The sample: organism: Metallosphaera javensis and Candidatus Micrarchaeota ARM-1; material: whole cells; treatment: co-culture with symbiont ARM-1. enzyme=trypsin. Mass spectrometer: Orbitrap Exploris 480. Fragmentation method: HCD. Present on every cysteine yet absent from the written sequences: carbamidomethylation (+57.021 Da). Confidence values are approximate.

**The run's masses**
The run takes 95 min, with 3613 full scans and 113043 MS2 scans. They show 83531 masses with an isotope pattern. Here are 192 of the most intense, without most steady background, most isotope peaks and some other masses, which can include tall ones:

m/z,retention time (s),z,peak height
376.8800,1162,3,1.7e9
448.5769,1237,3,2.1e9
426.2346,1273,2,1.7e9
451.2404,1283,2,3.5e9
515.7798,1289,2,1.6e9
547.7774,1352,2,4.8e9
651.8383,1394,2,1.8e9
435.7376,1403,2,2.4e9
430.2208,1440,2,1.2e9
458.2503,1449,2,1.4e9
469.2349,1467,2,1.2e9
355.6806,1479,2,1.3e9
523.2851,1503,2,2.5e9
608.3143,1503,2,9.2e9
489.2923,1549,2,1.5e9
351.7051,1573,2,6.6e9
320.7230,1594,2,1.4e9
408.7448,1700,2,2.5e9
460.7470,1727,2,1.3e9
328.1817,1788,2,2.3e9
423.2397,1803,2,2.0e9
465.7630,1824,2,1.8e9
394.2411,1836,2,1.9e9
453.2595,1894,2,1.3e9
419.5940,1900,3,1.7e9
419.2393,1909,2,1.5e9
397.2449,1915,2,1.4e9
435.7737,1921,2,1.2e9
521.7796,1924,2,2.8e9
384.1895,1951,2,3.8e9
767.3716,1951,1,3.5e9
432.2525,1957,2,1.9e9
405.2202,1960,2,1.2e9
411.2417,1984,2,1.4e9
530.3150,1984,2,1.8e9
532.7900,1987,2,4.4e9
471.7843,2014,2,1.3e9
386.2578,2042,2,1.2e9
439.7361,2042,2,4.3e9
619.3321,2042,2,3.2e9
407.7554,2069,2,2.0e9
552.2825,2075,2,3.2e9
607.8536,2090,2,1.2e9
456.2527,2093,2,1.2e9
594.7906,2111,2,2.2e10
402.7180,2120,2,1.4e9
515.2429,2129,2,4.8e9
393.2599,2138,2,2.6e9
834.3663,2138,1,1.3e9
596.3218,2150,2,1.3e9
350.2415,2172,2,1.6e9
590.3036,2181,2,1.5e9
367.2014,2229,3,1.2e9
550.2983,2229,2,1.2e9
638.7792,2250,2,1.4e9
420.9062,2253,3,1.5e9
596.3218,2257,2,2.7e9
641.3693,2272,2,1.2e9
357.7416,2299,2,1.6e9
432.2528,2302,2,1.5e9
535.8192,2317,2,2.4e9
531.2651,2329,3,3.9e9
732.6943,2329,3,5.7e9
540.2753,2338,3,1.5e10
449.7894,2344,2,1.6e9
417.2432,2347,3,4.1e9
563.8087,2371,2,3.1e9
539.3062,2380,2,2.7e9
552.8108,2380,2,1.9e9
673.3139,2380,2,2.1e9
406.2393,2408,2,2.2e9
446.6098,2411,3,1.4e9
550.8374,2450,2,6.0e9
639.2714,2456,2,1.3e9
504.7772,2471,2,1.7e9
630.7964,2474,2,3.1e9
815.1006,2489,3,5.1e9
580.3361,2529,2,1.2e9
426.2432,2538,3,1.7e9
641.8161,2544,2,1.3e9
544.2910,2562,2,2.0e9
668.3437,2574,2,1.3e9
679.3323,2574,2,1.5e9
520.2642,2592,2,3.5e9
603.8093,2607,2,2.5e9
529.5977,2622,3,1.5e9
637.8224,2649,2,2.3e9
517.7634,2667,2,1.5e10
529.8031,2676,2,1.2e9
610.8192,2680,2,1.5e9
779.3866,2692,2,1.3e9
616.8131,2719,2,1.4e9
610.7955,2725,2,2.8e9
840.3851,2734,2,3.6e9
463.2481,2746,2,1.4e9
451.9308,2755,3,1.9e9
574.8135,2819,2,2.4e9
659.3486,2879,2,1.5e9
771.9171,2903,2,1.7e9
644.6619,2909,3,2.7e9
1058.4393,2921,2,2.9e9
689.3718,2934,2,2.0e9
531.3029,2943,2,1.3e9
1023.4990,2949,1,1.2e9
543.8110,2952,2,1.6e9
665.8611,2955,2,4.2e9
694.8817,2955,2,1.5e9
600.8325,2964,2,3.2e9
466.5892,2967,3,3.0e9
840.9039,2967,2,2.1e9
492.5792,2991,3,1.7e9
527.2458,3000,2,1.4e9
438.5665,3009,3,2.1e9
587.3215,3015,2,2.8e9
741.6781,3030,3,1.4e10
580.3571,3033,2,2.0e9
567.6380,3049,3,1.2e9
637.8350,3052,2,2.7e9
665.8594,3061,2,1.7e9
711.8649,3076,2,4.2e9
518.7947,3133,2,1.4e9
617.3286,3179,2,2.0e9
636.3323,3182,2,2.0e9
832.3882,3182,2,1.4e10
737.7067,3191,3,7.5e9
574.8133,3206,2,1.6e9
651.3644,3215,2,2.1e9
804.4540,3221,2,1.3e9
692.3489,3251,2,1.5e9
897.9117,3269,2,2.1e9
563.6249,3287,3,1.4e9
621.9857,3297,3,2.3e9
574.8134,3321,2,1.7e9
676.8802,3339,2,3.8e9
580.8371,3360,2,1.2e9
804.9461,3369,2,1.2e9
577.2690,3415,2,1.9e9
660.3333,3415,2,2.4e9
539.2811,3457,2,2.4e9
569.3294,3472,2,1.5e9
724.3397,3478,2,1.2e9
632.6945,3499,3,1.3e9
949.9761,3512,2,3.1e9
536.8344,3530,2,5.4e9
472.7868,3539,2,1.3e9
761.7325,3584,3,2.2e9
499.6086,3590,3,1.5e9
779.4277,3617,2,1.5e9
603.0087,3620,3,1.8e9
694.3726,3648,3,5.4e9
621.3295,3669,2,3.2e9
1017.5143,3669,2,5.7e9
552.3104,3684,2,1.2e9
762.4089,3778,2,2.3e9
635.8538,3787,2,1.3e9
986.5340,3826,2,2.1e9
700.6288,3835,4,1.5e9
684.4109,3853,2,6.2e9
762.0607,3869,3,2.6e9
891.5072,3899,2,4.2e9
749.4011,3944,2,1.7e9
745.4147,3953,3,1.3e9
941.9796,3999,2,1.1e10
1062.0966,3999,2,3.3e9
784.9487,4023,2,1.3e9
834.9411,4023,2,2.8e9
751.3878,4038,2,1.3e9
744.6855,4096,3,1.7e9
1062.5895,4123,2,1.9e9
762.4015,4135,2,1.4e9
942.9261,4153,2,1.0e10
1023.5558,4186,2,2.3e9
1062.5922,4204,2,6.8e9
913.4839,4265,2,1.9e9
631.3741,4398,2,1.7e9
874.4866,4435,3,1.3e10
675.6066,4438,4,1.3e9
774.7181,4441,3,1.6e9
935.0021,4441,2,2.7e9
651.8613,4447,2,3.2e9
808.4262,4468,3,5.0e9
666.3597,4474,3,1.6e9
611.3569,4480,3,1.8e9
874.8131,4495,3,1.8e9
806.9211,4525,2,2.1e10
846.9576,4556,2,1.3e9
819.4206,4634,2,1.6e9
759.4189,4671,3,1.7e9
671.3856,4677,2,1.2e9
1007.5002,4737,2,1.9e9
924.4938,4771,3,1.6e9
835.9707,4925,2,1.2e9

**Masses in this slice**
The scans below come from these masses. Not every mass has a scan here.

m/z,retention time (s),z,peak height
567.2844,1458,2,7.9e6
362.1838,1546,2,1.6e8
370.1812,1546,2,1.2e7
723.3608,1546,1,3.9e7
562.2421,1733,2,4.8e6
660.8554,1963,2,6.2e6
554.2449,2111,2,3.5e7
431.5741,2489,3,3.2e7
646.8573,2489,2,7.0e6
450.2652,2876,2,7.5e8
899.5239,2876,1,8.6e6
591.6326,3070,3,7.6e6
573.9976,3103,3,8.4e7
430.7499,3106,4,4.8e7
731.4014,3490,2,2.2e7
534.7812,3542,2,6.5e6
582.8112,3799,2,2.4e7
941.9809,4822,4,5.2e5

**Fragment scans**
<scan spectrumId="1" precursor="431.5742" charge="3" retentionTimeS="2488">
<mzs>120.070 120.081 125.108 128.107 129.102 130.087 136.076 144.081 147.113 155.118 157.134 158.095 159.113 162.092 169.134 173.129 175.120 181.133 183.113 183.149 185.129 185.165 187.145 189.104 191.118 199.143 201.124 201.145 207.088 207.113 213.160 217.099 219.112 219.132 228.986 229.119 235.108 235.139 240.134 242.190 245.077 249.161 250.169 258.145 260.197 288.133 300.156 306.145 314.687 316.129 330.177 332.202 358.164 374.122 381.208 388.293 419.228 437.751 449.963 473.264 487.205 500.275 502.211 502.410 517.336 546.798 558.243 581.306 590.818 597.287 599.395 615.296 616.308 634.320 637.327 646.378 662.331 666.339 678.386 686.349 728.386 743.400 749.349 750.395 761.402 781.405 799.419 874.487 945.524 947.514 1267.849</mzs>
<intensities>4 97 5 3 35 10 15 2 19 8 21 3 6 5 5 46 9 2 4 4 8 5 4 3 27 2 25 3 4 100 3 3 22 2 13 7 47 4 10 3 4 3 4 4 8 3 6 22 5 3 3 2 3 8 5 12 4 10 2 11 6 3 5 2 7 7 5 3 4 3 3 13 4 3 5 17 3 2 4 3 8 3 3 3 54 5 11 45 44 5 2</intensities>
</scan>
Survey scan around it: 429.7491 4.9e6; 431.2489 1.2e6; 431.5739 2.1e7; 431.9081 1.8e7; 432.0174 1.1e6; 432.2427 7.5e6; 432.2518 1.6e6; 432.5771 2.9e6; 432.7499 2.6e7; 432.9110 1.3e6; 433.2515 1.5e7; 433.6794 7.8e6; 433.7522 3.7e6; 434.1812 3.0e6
ID: LSFALDEEKIK
Confidence: 0.99
Peaks accounted for: 147.113: y1+ | 260.197: y2+ | 388.293: y3+ | 517.336: y4+ | 646.378: y5+ | 761.402: y6+ | 381.208: y6++ | 874.487: y7+ | 437.751: y7++ | 945.524: y8+ | 473.264: y8++ | 546.798: y9++ | 201.124: b2+ | 419.228: b4+ | 129.102: y1-H2O+ | 130.087: y1-NH3+ | 250.169: y4-H2O++ | 314.687: y5-H2O++ | 743.400: y6-H2O+ | 581.306: y10-H2O++ | 183.113: b2-H2O+ | 330.177: b3-H2O+ | 173.129: a2+ | 157.134: AL-CO internal | 185.129: AL internal | 191.118: FA-CO internal | 207.113: SF-CO internal | 217.099: SF-H2O internal | 219.112: FA internal | 229.119: LD internal | 235.108: SF internal | 240.134: EK-H2O internal | 245.077: DE internal | 258.145: EK internal | 288.133: SFA-H2O internal | 300.156: ALD internal | 306.145: SFA internal | 374.122: DEE internal | 487.205: LDEE internal | 500.275: EEKI internal | 502.211: DEEK internal | 120.081: immonium F

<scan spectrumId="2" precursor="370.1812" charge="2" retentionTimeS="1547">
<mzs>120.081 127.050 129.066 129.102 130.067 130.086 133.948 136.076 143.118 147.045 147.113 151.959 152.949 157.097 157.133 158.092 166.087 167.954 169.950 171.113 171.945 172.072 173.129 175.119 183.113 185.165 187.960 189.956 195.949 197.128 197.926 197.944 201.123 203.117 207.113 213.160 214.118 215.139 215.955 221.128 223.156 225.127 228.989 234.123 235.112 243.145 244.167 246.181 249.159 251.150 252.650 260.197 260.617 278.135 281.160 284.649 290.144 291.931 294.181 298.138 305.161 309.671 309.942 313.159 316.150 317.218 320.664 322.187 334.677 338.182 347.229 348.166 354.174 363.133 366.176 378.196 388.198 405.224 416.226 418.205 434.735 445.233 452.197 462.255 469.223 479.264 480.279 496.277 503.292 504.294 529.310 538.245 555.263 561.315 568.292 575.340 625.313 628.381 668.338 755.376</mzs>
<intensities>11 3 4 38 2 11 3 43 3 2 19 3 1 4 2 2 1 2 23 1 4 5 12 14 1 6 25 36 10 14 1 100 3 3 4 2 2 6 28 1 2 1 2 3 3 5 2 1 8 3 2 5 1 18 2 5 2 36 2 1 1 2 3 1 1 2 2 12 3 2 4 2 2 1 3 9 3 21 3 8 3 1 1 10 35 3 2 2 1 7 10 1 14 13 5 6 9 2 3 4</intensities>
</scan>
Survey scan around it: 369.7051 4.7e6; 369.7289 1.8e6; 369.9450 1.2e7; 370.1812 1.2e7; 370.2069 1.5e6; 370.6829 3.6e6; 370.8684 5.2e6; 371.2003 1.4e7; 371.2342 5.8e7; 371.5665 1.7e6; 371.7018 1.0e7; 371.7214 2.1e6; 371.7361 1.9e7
ID: GGGVM[Oxidation]FR
Confidence: 0.90
Peaks accounted for: 175.119: y1+ | 322.187: y2+ | 469.223: y3+ | 568.292: y4+ | 284.649: y4++ | 625.313: y5+ | 313.159: y5++ | 172.072: b3+ | 158.092: y1-NH3+ | 305.161: y2-NH3+ | 405.224: y3-CH4SO+ | 452.197: y3-NH3+ | 504.294: y4-CH4SO+ | 252.650: y4-CH4SO++ | 561.315: y5-CH4SO+ | 281.160: y5-CH4SO++ | 338.182: prec-CH4SO++ | 120.081: immonium F

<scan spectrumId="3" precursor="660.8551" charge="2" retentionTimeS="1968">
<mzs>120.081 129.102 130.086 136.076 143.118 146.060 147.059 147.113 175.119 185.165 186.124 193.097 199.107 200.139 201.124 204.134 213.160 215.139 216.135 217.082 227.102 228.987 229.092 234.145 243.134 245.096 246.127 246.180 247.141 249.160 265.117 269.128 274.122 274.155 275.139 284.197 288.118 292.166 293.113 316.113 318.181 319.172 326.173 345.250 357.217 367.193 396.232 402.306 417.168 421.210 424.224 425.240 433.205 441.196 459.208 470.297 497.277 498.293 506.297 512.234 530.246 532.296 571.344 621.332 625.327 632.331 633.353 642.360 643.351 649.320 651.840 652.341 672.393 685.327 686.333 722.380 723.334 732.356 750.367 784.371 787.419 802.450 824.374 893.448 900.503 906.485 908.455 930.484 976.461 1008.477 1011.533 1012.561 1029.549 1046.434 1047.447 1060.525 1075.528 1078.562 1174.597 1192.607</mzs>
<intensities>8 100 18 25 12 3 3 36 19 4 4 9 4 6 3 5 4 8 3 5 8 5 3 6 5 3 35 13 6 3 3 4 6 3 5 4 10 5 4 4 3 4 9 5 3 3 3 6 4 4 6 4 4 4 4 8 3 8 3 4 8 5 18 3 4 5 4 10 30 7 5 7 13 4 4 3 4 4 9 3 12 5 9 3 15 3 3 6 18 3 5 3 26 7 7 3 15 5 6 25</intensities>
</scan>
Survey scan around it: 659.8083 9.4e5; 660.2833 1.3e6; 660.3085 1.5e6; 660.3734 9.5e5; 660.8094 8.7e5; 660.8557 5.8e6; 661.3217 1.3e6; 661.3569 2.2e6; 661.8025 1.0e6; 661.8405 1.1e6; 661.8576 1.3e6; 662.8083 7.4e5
ID: none found

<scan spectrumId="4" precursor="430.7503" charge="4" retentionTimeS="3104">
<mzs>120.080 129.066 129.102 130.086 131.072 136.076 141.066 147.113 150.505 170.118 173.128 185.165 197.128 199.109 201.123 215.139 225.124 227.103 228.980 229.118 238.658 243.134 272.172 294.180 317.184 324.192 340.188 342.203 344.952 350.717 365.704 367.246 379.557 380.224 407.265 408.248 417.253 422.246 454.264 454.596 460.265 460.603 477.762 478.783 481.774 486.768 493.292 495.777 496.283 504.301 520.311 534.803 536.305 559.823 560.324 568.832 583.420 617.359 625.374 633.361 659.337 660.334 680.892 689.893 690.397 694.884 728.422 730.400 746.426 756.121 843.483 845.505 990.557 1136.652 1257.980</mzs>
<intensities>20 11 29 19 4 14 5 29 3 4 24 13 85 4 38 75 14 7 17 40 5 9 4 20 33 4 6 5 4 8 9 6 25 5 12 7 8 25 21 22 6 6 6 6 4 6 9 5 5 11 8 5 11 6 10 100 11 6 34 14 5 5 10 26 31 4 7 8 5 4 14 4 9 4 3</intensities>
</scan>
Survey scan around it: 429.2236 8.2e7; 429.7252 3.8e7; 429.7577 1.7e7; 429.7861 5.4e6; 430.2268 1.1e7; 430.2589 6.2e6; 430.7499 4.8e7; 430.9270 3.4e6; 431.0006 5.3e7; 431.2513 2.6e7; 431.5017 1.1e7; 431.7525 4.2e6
ID: ELVELPLRHPELFK
Confidence: 0.99
Peaks accounted for: 147.113: y1+ | 294.180: y2+ | 407.265: y3+ | 536.305: y4+ | 633.361: y5+ | 317.184: y5++ | 520.311: y8++ | 1136.652: y9+ | 568.832: y9++ | 379.557: y9+++ | 625.374: y10++ | 417.253: y10+++ | 689.893: y11++ | 460.265: y11+++ | 493.292: y12+++ | 243.134: b2+ | 342.203: b3+ | 129.102: y1-H2O+ | 130.086: y1-NH3+ | 559.823: y9-H2O++ | 560.324: y9-NH3++ | 680.892: y11-H2O++ | 225.124: b2-H2O+ | 324.192: b3-H2O+ | 215.139: a2+ | 199.109: PE-CO internal | 201.123: VE-CO internal | 227.103: PE internal | 229.118: VE internal | 340.188: ELP internal | 367.246: PLR internal | 504.301: PLRH internal | 730.400: PLRHPE internal | 120.080: immonium F | 460.603: y11+++ 13C | 690.397: y11++ 13C

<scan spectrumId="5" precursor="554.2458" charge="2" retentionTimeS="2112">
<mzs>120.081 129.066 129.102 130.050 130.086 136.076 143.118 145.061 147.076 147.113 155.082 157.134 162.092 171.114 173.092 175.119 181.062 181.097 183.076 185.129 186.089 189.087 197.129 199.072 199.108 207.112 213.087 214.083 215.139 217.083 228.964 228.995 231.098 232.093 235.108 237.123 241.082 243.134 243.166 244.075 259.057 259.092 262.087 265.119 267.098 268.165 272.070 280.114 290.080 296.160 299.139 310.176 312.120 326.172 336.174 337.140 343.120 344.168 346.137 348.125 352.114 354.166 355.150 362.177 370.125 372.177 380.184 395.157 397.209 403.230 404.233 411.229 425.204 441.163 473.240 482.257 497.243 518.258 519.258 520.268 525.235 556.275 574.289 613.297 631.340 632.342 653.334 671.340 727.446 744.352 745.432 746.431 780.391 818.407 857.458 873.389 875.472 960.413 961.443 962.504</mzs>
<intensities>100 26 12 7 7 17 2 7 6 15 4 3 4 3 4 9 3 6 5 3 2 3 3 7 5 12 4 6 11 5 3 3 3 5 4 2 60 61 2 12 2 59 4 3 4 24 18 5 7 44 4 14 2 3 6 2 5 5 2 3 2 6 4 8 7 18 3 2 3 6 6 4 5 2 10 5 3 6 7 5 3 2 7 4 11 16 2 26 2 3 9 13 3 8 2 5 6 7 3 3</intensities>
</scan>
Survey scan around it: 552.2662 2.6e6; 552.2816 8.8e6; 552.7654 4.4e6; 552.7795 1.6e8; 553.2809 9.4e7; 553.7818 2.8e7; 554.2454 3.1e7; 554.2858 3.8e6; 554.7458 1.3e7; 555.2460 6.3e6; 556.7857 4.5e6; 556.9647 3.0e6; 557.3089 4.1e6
ID: FSEMMATYK
Confidence: 0.99
Peaks accounted for: 147.113: y1+ | 310.176: y2+ | 411.229: y3+ | 482.257: y4+ | 613.297: y5+ | 744.352: y6+ | 873.389: y7+ | 960.413: y8+ | 235.108: b2+ | 129.102: y1-H2O+ | 130.086: y1-NH3+ | 346.137: b3-H2O+ | 207.112: a2+ | 348.125: SEM internal | 120.081: immonium F | 136.076: immonium Y

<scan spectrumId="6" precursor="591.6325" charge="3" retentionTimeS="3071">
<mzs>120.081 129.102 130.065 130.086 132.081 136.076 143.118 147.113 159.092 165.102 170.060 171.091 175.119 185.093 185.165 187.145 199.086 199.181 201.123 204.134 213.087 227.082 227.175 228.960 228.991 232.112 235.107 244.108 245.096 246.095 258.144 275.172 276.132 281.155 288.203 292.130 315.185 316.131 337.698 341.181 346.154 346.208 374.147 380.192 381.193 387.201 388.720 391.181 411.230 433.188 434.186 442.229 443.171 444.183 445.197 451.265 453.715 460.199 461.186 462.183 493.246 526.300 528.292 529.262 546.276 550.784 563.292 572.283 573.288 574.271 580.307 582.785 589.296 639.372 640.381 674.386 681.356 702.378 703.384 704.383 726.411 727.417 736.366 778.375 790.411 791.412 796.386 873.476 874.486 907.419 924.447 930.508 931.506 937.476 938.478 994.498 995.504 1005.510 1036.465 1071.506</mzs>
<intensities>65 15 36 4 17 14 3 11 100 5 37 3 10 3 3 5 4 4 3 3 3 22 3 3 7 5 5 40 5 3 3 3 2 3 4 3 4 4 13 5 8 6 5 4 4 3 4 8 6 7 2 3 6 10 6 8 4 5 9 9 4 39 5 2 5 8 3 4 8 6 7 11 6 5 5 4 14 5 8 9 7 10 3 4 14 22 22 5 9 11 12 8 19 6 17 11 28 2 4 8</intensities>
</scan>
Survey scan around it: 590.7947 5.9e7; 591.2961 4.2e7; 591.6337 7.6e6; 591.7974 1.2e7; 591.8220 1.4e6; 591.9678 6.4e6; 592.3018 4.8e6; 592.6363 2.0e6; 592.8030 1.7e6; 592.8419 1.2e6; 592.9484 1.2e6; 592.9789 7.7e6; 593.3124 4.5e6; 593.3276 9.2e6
ID: PDKTFIFQDTEYIR
Confidence: 0.99
Peaks accounted for: 175.119: y1+ | 288.203: y2+ | 451.265: y3+ | 580.307: y4+ | 681.356: y5+ | 796.386: y6+ | 924.447: y7+ | 1071.506: y8+ | 213.087: b2+ | 341.181: b3+ | 442.229: b4+ | 589.296: b5+ | 702.378: b6+ | 778.375: y6-H2O+ | 907.419: y7-NH3+ | 453.715: y7-H2O++ | 185.093: a2+ | 674.386: a6+ | 120.081: immonium F | 136.076: immonium Y

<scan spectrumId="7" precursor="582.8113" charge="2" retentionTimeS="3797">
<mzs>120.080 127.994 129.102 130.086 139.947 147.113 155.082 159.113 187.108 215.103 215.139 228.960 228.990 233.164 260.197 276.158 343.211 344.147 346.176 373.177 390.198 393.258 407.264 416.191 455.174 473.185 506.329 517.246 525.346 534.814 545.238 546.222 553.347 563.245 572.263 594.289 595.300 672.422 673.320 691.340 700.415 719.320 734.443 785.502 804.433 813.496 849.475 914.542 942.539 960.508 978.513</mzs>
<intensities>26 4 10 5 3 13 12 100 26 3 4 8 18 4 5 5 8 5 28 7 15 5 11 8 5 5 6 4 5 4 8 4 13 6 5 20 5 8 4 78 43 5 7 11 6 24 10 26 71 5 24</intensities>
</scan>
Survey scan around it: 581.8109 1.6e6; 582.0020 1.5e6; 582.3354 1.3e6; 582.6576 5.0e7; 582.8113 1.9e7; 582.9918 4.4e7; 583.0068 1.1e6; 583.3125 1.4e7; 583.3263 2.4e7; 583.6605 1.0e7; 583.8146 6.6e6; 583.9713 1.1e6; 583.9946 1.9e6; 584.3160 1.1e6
ID: SVEDLDVFLK
Confidence: 0.99
Peaks accounted for: 147.113: y1+ | 260.197: y2+ | 407.264: y3+ | 506.329: y4+ | 734.443: y6+ | 849.475: y7+ | 978.513: y8+ | 187.108: b2+ | 129.102: y1-H2O+ | 130.086: y1-NH3+ | 960.508: y8-H2O+ | 159.113: a2+ | 344.147: VED internal | 473.185: EDLD internal | 120.080: immonium F

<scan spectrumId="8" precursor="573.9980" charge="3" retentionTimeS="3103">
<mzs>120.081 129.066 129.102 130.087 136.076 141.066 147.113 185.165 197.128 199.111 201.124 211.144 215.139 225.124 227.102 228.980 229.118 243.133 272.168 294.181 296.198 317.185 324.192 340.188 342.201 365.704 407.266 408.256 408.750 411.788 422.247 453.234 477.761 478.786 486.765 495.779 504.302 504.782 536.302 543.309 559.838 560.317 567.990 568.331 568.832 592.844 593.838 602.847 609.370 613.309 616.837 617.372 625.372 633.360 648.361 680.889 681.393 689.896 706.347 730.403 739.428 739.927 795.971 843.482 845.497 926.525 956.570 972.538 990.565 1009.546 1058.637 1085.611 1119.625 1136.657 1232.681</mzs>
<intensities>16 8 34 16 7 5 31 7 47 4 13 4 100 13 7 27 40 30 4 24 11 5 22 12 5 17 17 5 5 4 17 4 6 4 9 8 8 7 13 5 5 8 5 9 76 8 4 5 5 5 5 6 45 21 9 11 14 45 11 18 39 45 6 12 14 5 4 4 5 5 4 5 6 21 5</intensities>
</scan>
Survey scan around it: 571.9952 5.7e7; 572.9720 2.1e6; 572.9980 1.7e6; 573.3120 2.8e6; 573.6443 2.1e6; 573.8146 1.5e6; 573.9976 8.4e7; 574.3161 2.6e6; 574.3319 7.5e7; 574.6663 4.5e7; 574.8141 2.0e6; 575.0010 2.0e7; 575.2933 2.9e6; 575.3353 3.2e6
Same neutral mass as scan 4, in a different charge state and at about the same time. Recurring here: scan 4's y3+, y4+, y5+, y5++, y9+, y9++, y10++ and y11++.
ID: ELVELPLRHPELFK
Confidence: 0.99
Peaks accounted for: 147.113: y1+ | 294.181: y2+ | 407.266: y3+ | 536.302: y4+ | 633.360: y5+ | 317.185: y5++ | 926.525: y7+ | 1136.657: y9+ | 568.832: y9++ | 625.372: y10++ | 689.896: y11++ | 739.428: y12++ | 795.971: y13++ | 243.133: b2+ | 342.201: b3+ | 592.844: b10++ | 129.102: y1-H2O+ | 130.087: y1-NH3+ | 1119.625: y9-NH3+ | 560.317: y9-NH3++ | 680.889: y11-H2O++ | 225.124: b2-H2O+ | 324.192: b3-H2O+ | 453.234: b4-H2O+ | 648.361: b11-H2O++ | 215.139: a2+ | 567.990: prec-H2O+++ | 201.124: VE-CO internal | 211.144: LP internal | 227.102: PE internal | 229.118: VE internal | 340.188: ELP internal | 504.302: PLRH internal | 730.403: PLRHPE internal | 120.081: immonium F | 681.393: y11-H2O++ 13C | 739.927: y12++ 13C

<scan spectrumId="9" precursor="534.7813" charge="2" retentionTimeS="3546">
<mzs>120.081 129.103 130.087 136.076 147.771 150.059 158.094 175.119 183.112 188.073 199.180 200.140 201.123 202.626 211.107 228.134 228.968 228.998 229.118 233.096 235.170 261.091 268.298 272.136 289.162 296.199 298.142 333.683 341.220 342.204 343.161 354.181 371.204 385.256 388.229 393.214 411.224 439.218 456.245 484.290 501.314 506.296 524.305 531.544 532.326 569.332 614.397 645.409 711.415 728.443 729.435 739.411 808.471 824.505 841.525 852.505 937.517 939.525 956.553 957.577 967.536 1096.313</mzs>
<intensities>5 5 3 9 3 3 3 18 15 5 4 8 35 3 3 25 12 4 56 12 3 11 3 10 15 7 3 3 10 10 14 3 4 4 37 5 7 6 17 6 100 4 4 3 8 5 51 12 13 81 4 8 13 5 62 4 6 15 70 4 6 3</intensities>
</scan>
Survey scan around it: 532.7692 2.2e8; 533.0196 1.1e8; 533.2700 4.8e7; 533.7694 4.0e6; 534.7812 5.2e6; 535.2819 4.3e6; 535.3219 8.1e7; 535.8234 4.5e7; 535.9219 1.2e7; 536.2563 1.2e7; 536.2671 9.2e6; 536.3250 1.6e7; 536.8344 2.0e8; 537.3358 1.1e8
ID: MEYLFPIR
Confidence: 0.90
Peaks accounted for: 175.119: y1+ | 385.256: y3+ | 532.326: y4+ | 645.409: y5+ | 808.471: y6+ | 937.517: y7+ | 261.091: b2+ | 158.094: y1-NH3+ | 233.096: a2+ | 120.081: immonium F | 136.076: immonium Y

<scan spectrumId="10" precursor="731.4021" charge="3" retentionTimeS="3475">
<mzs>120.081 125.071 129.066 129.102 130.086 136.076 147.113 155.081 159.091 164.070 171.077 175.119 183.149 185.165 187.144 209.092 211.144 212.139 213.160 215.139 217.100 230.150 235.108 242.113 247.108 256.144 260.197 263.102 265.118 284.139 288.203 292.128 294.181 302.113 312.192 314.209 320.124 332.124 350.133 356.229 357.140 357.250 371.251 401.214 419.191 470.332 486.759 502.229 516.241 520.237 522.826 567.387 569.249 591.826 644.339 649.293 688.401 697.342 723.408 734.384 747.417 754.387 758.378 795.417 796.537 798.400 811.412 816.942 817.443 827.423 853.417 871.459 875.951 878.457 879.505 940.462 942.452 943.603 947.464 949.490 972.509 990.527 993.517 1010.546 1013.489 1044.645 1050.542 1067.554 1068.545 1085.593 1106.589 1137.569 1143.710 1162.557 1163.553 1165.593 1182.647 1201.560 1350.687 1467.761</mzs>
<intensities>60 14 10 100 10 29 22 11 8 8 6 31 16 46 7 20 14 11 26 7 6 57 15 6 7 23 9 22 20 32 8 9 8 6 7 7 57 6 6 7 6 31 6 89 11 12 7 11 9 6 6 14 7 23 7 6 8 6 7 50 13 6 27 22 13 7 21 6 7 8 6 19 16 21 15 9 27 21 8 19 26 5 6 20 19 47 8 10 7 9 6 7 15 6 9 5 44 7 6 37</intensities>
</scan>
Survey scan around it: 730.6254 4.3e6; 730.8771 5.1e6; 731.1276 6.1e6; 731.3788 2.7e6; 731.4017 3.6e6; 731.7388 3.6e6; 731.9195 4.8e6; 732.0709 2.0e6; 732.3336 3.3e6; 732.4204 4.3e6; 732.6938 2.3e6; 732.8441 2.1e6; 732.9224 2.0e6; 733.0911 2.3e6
ID: VITKPWPGMPLTINKDPER
Confidence: 0.99
Peaks accounted for: 175.119: y1+ | 401.214: y3+ | 516.241: y4+ | 644.339: y5+ | 758.378: y6+ | 871.459: y7+ | 972.509: y8+ | 486.759: y8++ | 1085.593: y9+ | 1182.647: y10+ | 591.826: y10++ | 1467.761: y13+ | 734.384: y13++ | 827.423: y14++ | 875.951: y15++ | 990.527: y17++ | 213.160: b2+ | 314.209: b3+ | 879.505: b8+ | 1010.546: b9+ | 993.517: b9-NH3+ | 185.165: a2+ | 294.181: PLT-H2O internal | 312.192: PLT internal | 356.229: INK internal | 569.249: PWPGM internal | 159.091: immonium W

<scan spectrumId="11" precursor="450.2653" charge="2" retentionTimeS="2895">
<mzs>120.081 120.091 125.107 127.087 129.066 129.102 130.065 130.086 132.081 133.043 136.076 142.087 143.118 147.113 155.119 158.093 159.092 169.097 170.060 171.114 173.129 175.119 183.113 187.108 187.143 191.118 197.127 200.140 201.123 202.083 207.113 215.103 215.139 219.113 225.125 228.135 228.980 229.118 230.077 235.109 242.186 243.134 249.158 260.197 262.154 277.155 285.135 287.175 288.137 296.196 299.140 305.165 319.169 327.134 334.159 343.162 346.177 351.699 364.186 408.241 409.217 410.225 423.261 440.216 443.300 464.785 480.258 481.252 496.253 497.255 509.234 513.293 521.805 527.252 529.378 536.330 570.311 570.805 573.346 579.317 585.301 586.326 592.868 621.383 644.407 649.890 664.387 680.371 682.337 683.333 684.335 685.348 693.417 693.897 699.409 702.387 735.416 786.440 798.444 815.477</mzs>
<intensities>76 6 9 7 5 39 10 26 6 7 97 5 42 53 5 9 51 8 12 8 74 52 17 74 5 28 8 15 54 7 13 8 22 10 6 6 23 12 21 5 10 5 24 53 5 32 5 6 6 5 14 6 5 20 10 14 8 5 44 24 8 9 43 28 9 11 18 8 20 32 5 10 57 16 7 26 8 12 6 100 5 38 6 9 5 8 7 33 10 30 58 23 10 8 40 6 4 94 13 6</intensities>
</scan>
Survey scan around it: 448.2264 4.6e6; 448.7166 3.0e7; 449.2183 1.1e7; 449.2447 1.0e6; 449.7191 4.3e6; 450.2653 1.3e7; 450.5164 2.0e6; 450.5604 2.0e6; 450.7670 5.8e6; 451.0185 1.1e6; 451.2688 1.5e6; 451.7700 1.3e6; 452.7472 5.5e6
ID: LSLYYLK
Confidence: 0.95
Peaks accounted for: 147.113: y1+ | 260.197: y2+ | 423.261: y3+ | 586.326: y4+ | 699.409: y5+ | 786.440: y6+ | 201.123: b2+ | 129.102: y1-H2O+ | 130.086: y1-NH3+ | 242.186: y2-H2O+ | 183.113: b2-H2O+ | 296.196: b3-H2O+ | 735.416: b6-H2O+ | 173.129: a2+ | 346.177: SLY-H2O internal | 364.186: SLY internal | 440.216: LYY internal | 527.252: SLYY internal | 136.076: immonium Y

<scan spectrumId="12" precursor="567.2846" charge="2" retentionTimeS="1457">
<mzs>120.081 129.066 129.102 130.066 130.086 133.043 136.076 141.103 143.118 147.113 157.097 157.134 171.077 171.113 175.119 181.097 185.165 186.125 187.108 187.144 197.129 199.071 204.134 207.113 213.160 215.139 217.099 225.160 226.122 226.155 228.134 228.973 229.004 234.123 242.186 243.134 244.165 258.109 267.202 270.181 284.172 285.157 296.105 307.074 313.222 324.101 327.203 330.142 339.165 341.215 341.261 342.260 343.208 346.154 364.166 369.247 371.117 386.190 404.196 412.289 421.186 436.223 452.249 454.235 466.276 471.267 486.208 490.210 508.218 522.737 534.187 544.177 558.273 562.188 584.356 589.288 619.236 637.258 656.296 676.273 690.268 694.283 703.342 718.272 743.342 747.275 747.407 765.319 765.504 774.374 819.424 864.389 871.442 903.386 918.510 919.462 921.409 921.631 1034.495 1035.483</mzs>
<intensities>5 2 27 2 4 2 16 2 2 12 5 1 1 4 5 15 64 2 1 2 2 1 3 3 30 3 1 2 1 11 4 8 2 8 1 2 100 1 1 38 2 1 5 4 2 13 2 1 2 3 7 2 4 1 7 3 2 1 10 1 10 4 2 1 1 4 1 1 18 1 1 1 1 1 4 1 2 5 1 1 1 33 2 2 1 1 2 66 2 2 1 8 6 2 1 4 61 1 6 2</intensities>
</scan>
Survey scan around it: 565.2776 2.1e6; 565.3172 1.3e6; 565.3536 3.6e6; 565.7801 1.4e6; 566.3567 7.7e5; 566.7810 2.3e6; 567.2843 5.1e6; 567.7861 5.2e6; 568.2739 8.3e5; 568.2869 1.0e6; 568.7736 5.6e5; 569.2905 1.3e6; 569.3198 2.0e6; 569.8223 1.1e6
ID: VLGVAGESGCGK
Confidence: 0.99
Peaks accounted for: 147.113: y1+ | 204.134: y2+ | 364.166: y3+ | 421.186: y4+ | 508.218: y5+ | 637.258: y6+ | 694.283: y7+ | 765.319: y8+ | 864.389: y9+ | 921.409: y10+ | 1034.495: y11+ | 213.160: b2+ | 270.181: b3+ | 369.247: b4+ | 129.102: y1-H2O+ | 130.086: y1-NH3+ | 186.125: y2-H2O+ | 187.108: y2-NH3+ | 346.154: y3-H2O+ | 490.210: y5-H2O+ | 676.273: y7-H2O+ | 185.165: a2+ | 242.186: a3+ | 129.066: AG internal | 143.118: LG-CO internal | 157.097: GV internal | 171.113: LG internal | 228.134: GVA internal | 258.109: AGE internal | 285.157: GVAG internal | 133.043: immonium C(cam)
Likely co-fragmented peptide: ESGDYIQPAR (2+), giving 175.119: y1+ | 343.208: y3+ | 471.267: y4+ | 584.356: y5+ | 919.462: y8+

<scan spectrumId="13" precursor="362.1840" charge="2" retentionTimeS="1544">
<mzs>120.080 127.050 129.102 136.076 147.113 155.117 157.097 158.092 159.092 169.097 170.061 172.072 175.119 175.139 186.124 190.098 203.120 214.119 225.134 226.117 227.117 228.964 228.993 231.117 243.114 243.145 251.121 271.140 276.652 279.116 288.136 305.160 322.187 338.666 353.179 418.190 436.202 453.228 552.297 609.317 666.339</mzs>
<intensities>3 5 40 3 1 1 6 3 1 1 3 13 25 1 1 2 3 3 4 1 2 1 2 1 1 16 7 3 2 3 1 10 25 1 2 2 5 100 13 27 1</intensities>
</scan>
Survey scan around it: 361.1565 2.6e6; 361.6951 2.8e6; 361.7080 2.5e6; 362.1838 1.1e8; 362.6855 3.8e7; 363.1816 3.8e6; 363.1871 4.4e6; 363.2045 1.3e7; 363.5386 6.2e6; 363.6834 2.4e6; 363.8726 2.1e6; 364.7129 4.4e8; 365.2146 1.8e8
Compared with scan 2, the neutral mass is about 15.99 Da lighter. Recurring here: that scan's b3+, y1+ and y2+. Moved by the same mass, divided by the ion's charge: that scan's y3+ to 453.228, y4+ to 552.297, y4++ to 276.652, y5+ to 609.317, y5++ to 305.160.
ID: GGGVMFR
Confidence: 0.99
Peaks accounted for: 175.119: y1+ | 322.187: y2+ | 453.228: y3+ | 552.297: y4+ | 276.652: y4++ | 609.317: y5+ | 305.160: y5++ | 666.339: y6+ | 172.072: b3+ | 271.140: b4+ | 158.092: y1-NH3+ | 436.202: y3-NH3+ | 243.145: a4+ | 353.179: prec-H2O++ | 129.102: GV-CO internal | 157.097: GV internal | 203.120: VM-CO internal | 214.119: GGV internal | 231.117: VM internal | 251.121: MF-CO internal | 279.116: MF internal | 288.136: GVM internal | 120.080: immonium F

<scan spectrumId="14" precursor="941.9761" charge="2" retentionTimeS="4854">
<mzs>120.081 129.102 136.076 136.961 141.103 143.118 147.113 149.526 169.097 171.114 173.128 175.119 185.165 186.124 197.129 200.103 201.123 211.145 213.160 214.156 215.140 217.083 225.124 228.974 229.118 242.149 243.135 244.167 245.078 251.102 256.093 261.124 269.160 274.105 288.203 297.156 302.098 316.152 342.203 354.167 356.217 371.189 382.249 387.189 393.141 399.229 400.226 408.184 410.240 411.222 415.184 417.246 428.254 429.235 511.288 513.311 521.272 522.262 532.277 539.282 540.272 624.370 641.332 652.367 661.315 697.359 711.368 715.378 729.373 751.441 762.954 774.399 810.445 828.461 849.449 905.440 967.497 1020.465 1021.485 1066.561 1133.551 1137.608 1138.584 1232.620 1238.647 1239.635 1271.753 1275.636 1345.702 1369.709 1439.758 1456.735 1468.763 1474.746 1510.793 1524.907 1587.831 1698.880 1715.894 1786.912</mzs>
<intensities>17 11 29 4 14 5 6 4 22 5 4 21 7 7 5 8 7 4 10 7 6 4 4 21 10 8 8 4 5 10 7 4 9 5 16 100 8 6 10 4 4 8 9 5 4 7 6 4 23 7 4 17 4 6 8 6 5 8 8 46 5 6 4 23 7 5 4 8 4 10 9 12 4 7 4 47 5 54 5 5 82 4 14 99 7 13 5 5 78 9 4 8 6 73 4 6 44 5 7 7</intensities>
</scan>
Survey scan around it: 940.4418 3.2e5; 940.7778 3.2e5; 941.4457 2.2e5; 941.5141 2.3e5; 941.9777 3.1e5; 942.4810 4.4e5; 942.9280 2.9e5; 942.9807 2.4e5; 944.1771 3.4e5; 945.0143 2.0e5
ID: DEGIVMTAVASFISWTR
Confidence: 0.45
Peaks accounted for: 175.119: y1+ | 967.497: y8+ | 1066.561: y9+ | 1137.608: y10+ | 1238.647: y11+ | 1369.709: y12+ | 1468.763: y13+ | 245.078: b2+ | 302.098: b3+ | 415.184: b4+ | 217.083: a2+ | 274.105: a3+ | 387.189: a4+ | 120.081: immonium F

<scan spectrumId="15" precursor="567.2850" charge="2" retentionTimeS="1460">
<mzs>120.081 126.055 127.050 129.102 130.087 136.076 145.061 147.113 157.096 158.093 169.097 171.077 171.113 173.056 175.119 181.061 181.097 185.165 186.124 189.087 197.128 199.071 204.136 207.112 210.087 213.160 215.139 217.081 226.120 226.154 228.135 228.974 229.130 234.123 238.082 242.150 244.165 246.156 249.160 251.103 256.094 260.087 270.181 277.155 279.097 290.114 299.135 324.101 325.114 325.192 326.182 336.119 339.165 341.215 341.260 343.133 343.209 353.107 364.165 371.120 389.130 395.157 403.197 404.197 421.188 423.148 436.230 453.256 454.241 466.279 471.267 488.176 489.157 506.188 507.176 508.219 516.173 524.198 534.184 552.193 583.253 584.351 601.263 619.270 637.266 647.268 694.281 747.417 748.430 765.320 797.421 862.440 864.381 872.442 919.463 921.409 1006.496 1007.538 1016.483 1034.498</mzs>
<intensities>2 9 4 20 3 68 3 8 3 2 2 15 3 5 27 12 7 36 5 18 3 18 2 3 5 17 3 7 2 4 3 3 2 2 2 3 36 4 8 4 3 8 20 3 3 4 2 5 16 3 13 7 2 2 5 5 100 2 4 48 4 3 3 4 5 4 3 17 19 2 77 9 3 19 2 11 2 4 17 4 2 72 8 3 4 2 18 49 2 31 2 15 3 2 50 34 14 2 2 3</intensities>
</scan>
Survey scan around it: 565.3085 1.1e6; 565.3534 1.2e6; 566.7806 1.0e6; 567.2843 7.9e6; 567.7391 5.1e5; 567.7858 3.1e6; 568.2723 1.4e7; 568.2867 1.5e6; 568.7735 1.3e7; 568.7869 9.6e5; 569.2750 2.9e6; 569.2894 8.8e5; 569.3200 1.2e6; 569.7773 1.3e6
The same precursor as scan 12 and at about the same time. Shared peaks include that scan's y4+, y5+, y6+, y7+, y8+, y9+, y10+ and y11+.
ID: VLGVAGESGCGK
Confidence: 0.99
Peaks accounted for: 147.113: y1+ | 204.136: y2+ | 364.165: y3+ | 421.188: y4+ | 508.219: y5+ | 637.266: y6+ | 694.281: y7+ | 765.320: y8+ | 864.381: y9+ | 921.409: y10+ | 1034.498: y11+ | 213.160: b2+ | 270.181: b3+ | 129.102: y1-H2O+ | 130.087: y1-NH3+ | 186.124: y2-H2O+ | 1016.483: y11-H2O+ | 185.165: a2+
Likely co-fragmented peptide: ESGDYIQPAR (2+), giving 175.119: y1+ | 217.081: b2+ | 246.156: y2+ | 343.209: y3+ | 389.130: b4+ | 471.267: y4+ | 552.193: b5+ | 584.351: y5+ | 747.417: y6+ | 862.440: y7+ | 919.463: y8+ | 1006.496: y9+

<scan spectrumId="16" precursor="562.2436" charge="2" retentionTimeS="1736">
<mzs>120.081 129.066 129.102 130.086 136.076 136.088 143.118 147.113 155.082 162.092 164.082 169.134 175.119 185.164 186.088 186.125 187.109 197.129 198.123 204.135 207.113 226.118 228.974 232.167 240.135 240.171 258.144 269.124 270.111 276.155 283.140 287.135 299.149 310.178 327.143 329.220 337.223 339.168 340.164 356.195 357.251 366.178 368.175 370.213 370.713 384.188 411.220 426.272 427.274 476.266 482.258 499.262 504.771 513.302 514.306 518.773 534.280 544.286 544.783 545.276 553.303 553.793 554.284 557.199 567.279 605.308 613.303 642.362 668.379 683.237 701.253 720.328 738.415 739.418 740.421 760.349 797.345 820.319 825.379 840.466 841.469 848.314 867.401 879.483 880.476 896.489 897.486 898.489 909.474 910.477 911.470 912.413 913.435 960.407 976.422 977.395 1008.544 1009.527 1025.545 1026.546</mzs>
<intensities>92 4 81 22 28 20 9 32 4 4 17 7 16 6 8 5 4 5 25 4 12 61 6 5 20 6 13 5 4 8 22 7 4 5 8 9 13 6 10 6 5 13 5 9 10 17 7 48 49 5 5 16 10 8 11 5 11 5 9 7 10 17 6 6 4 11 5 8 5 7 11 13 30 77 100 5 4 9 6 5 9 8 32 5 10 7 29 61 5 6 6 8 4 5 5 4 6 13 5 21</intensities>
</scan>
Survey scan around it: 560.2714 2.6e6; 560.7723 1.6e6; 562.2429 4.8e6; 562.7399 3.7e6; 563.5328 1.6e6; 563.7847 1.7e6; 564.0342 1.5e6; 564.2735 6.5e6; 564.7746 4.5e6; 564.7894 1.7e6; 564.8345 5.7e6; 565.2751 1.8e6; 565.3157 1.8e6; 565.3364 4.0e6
Against scan 5, this peptide measures about 16.00 Da heavier. Recurring here: that scan's y1+, y2+, y3+, y4+ and y5+. Shifted by that mass: scan 5's y6+ to 760.349, y8+ to 976.422.
ID: FSEM[Oxidation]MATYK
Confidence: 0.85
Peaks accounted for: 147.113: y1+ | 310.178: y2+ | 411.220: y3+ | 482.258: y4+ | 613.303: y5+ | 760.349: y6+ | 976.422: y8+ | 129.102: y1-H2O+ | 130.086: y1-NH3+ | 825.379: y7-CH4SO+ | 912.413: y8-CH4SO+ | 207.113: a2+ | 120.081: immonium F | 136.076: immonium Y

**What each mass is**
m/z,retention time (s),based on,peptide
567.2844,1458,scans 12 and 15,VLGVAGESGCGK
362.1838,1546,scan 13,GGGVMFR
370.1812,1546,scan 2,GGGVM[Oxidation]FR
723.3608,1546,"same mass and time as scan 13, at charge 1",GGGVMFR
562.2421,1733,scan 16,FSEM[Oxidation]MATYK
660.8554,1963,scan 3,unassigned
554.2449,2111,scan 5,FSEMMATYK
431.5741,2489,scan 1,LSFALDEEKIK
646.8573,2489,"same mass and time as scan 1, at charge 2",LSFALDEEKIK
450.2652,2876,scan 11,LSLYYLK
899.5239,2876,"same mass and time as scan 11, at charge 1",LSLYYLK
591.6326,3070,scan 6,PDKTFIFQDTEYIR
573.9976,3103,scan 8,ELVELPLRHPELFK
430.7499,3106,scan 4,ELVELPLRHPELFK
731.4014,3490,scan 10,VITKPWPGMPLTINKDPER
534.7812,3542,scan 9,MEYLFPIR
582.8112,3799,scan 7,SVEDLDVFLK
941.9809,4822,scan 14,DEGIVMTAVASFISWTR (only a guess)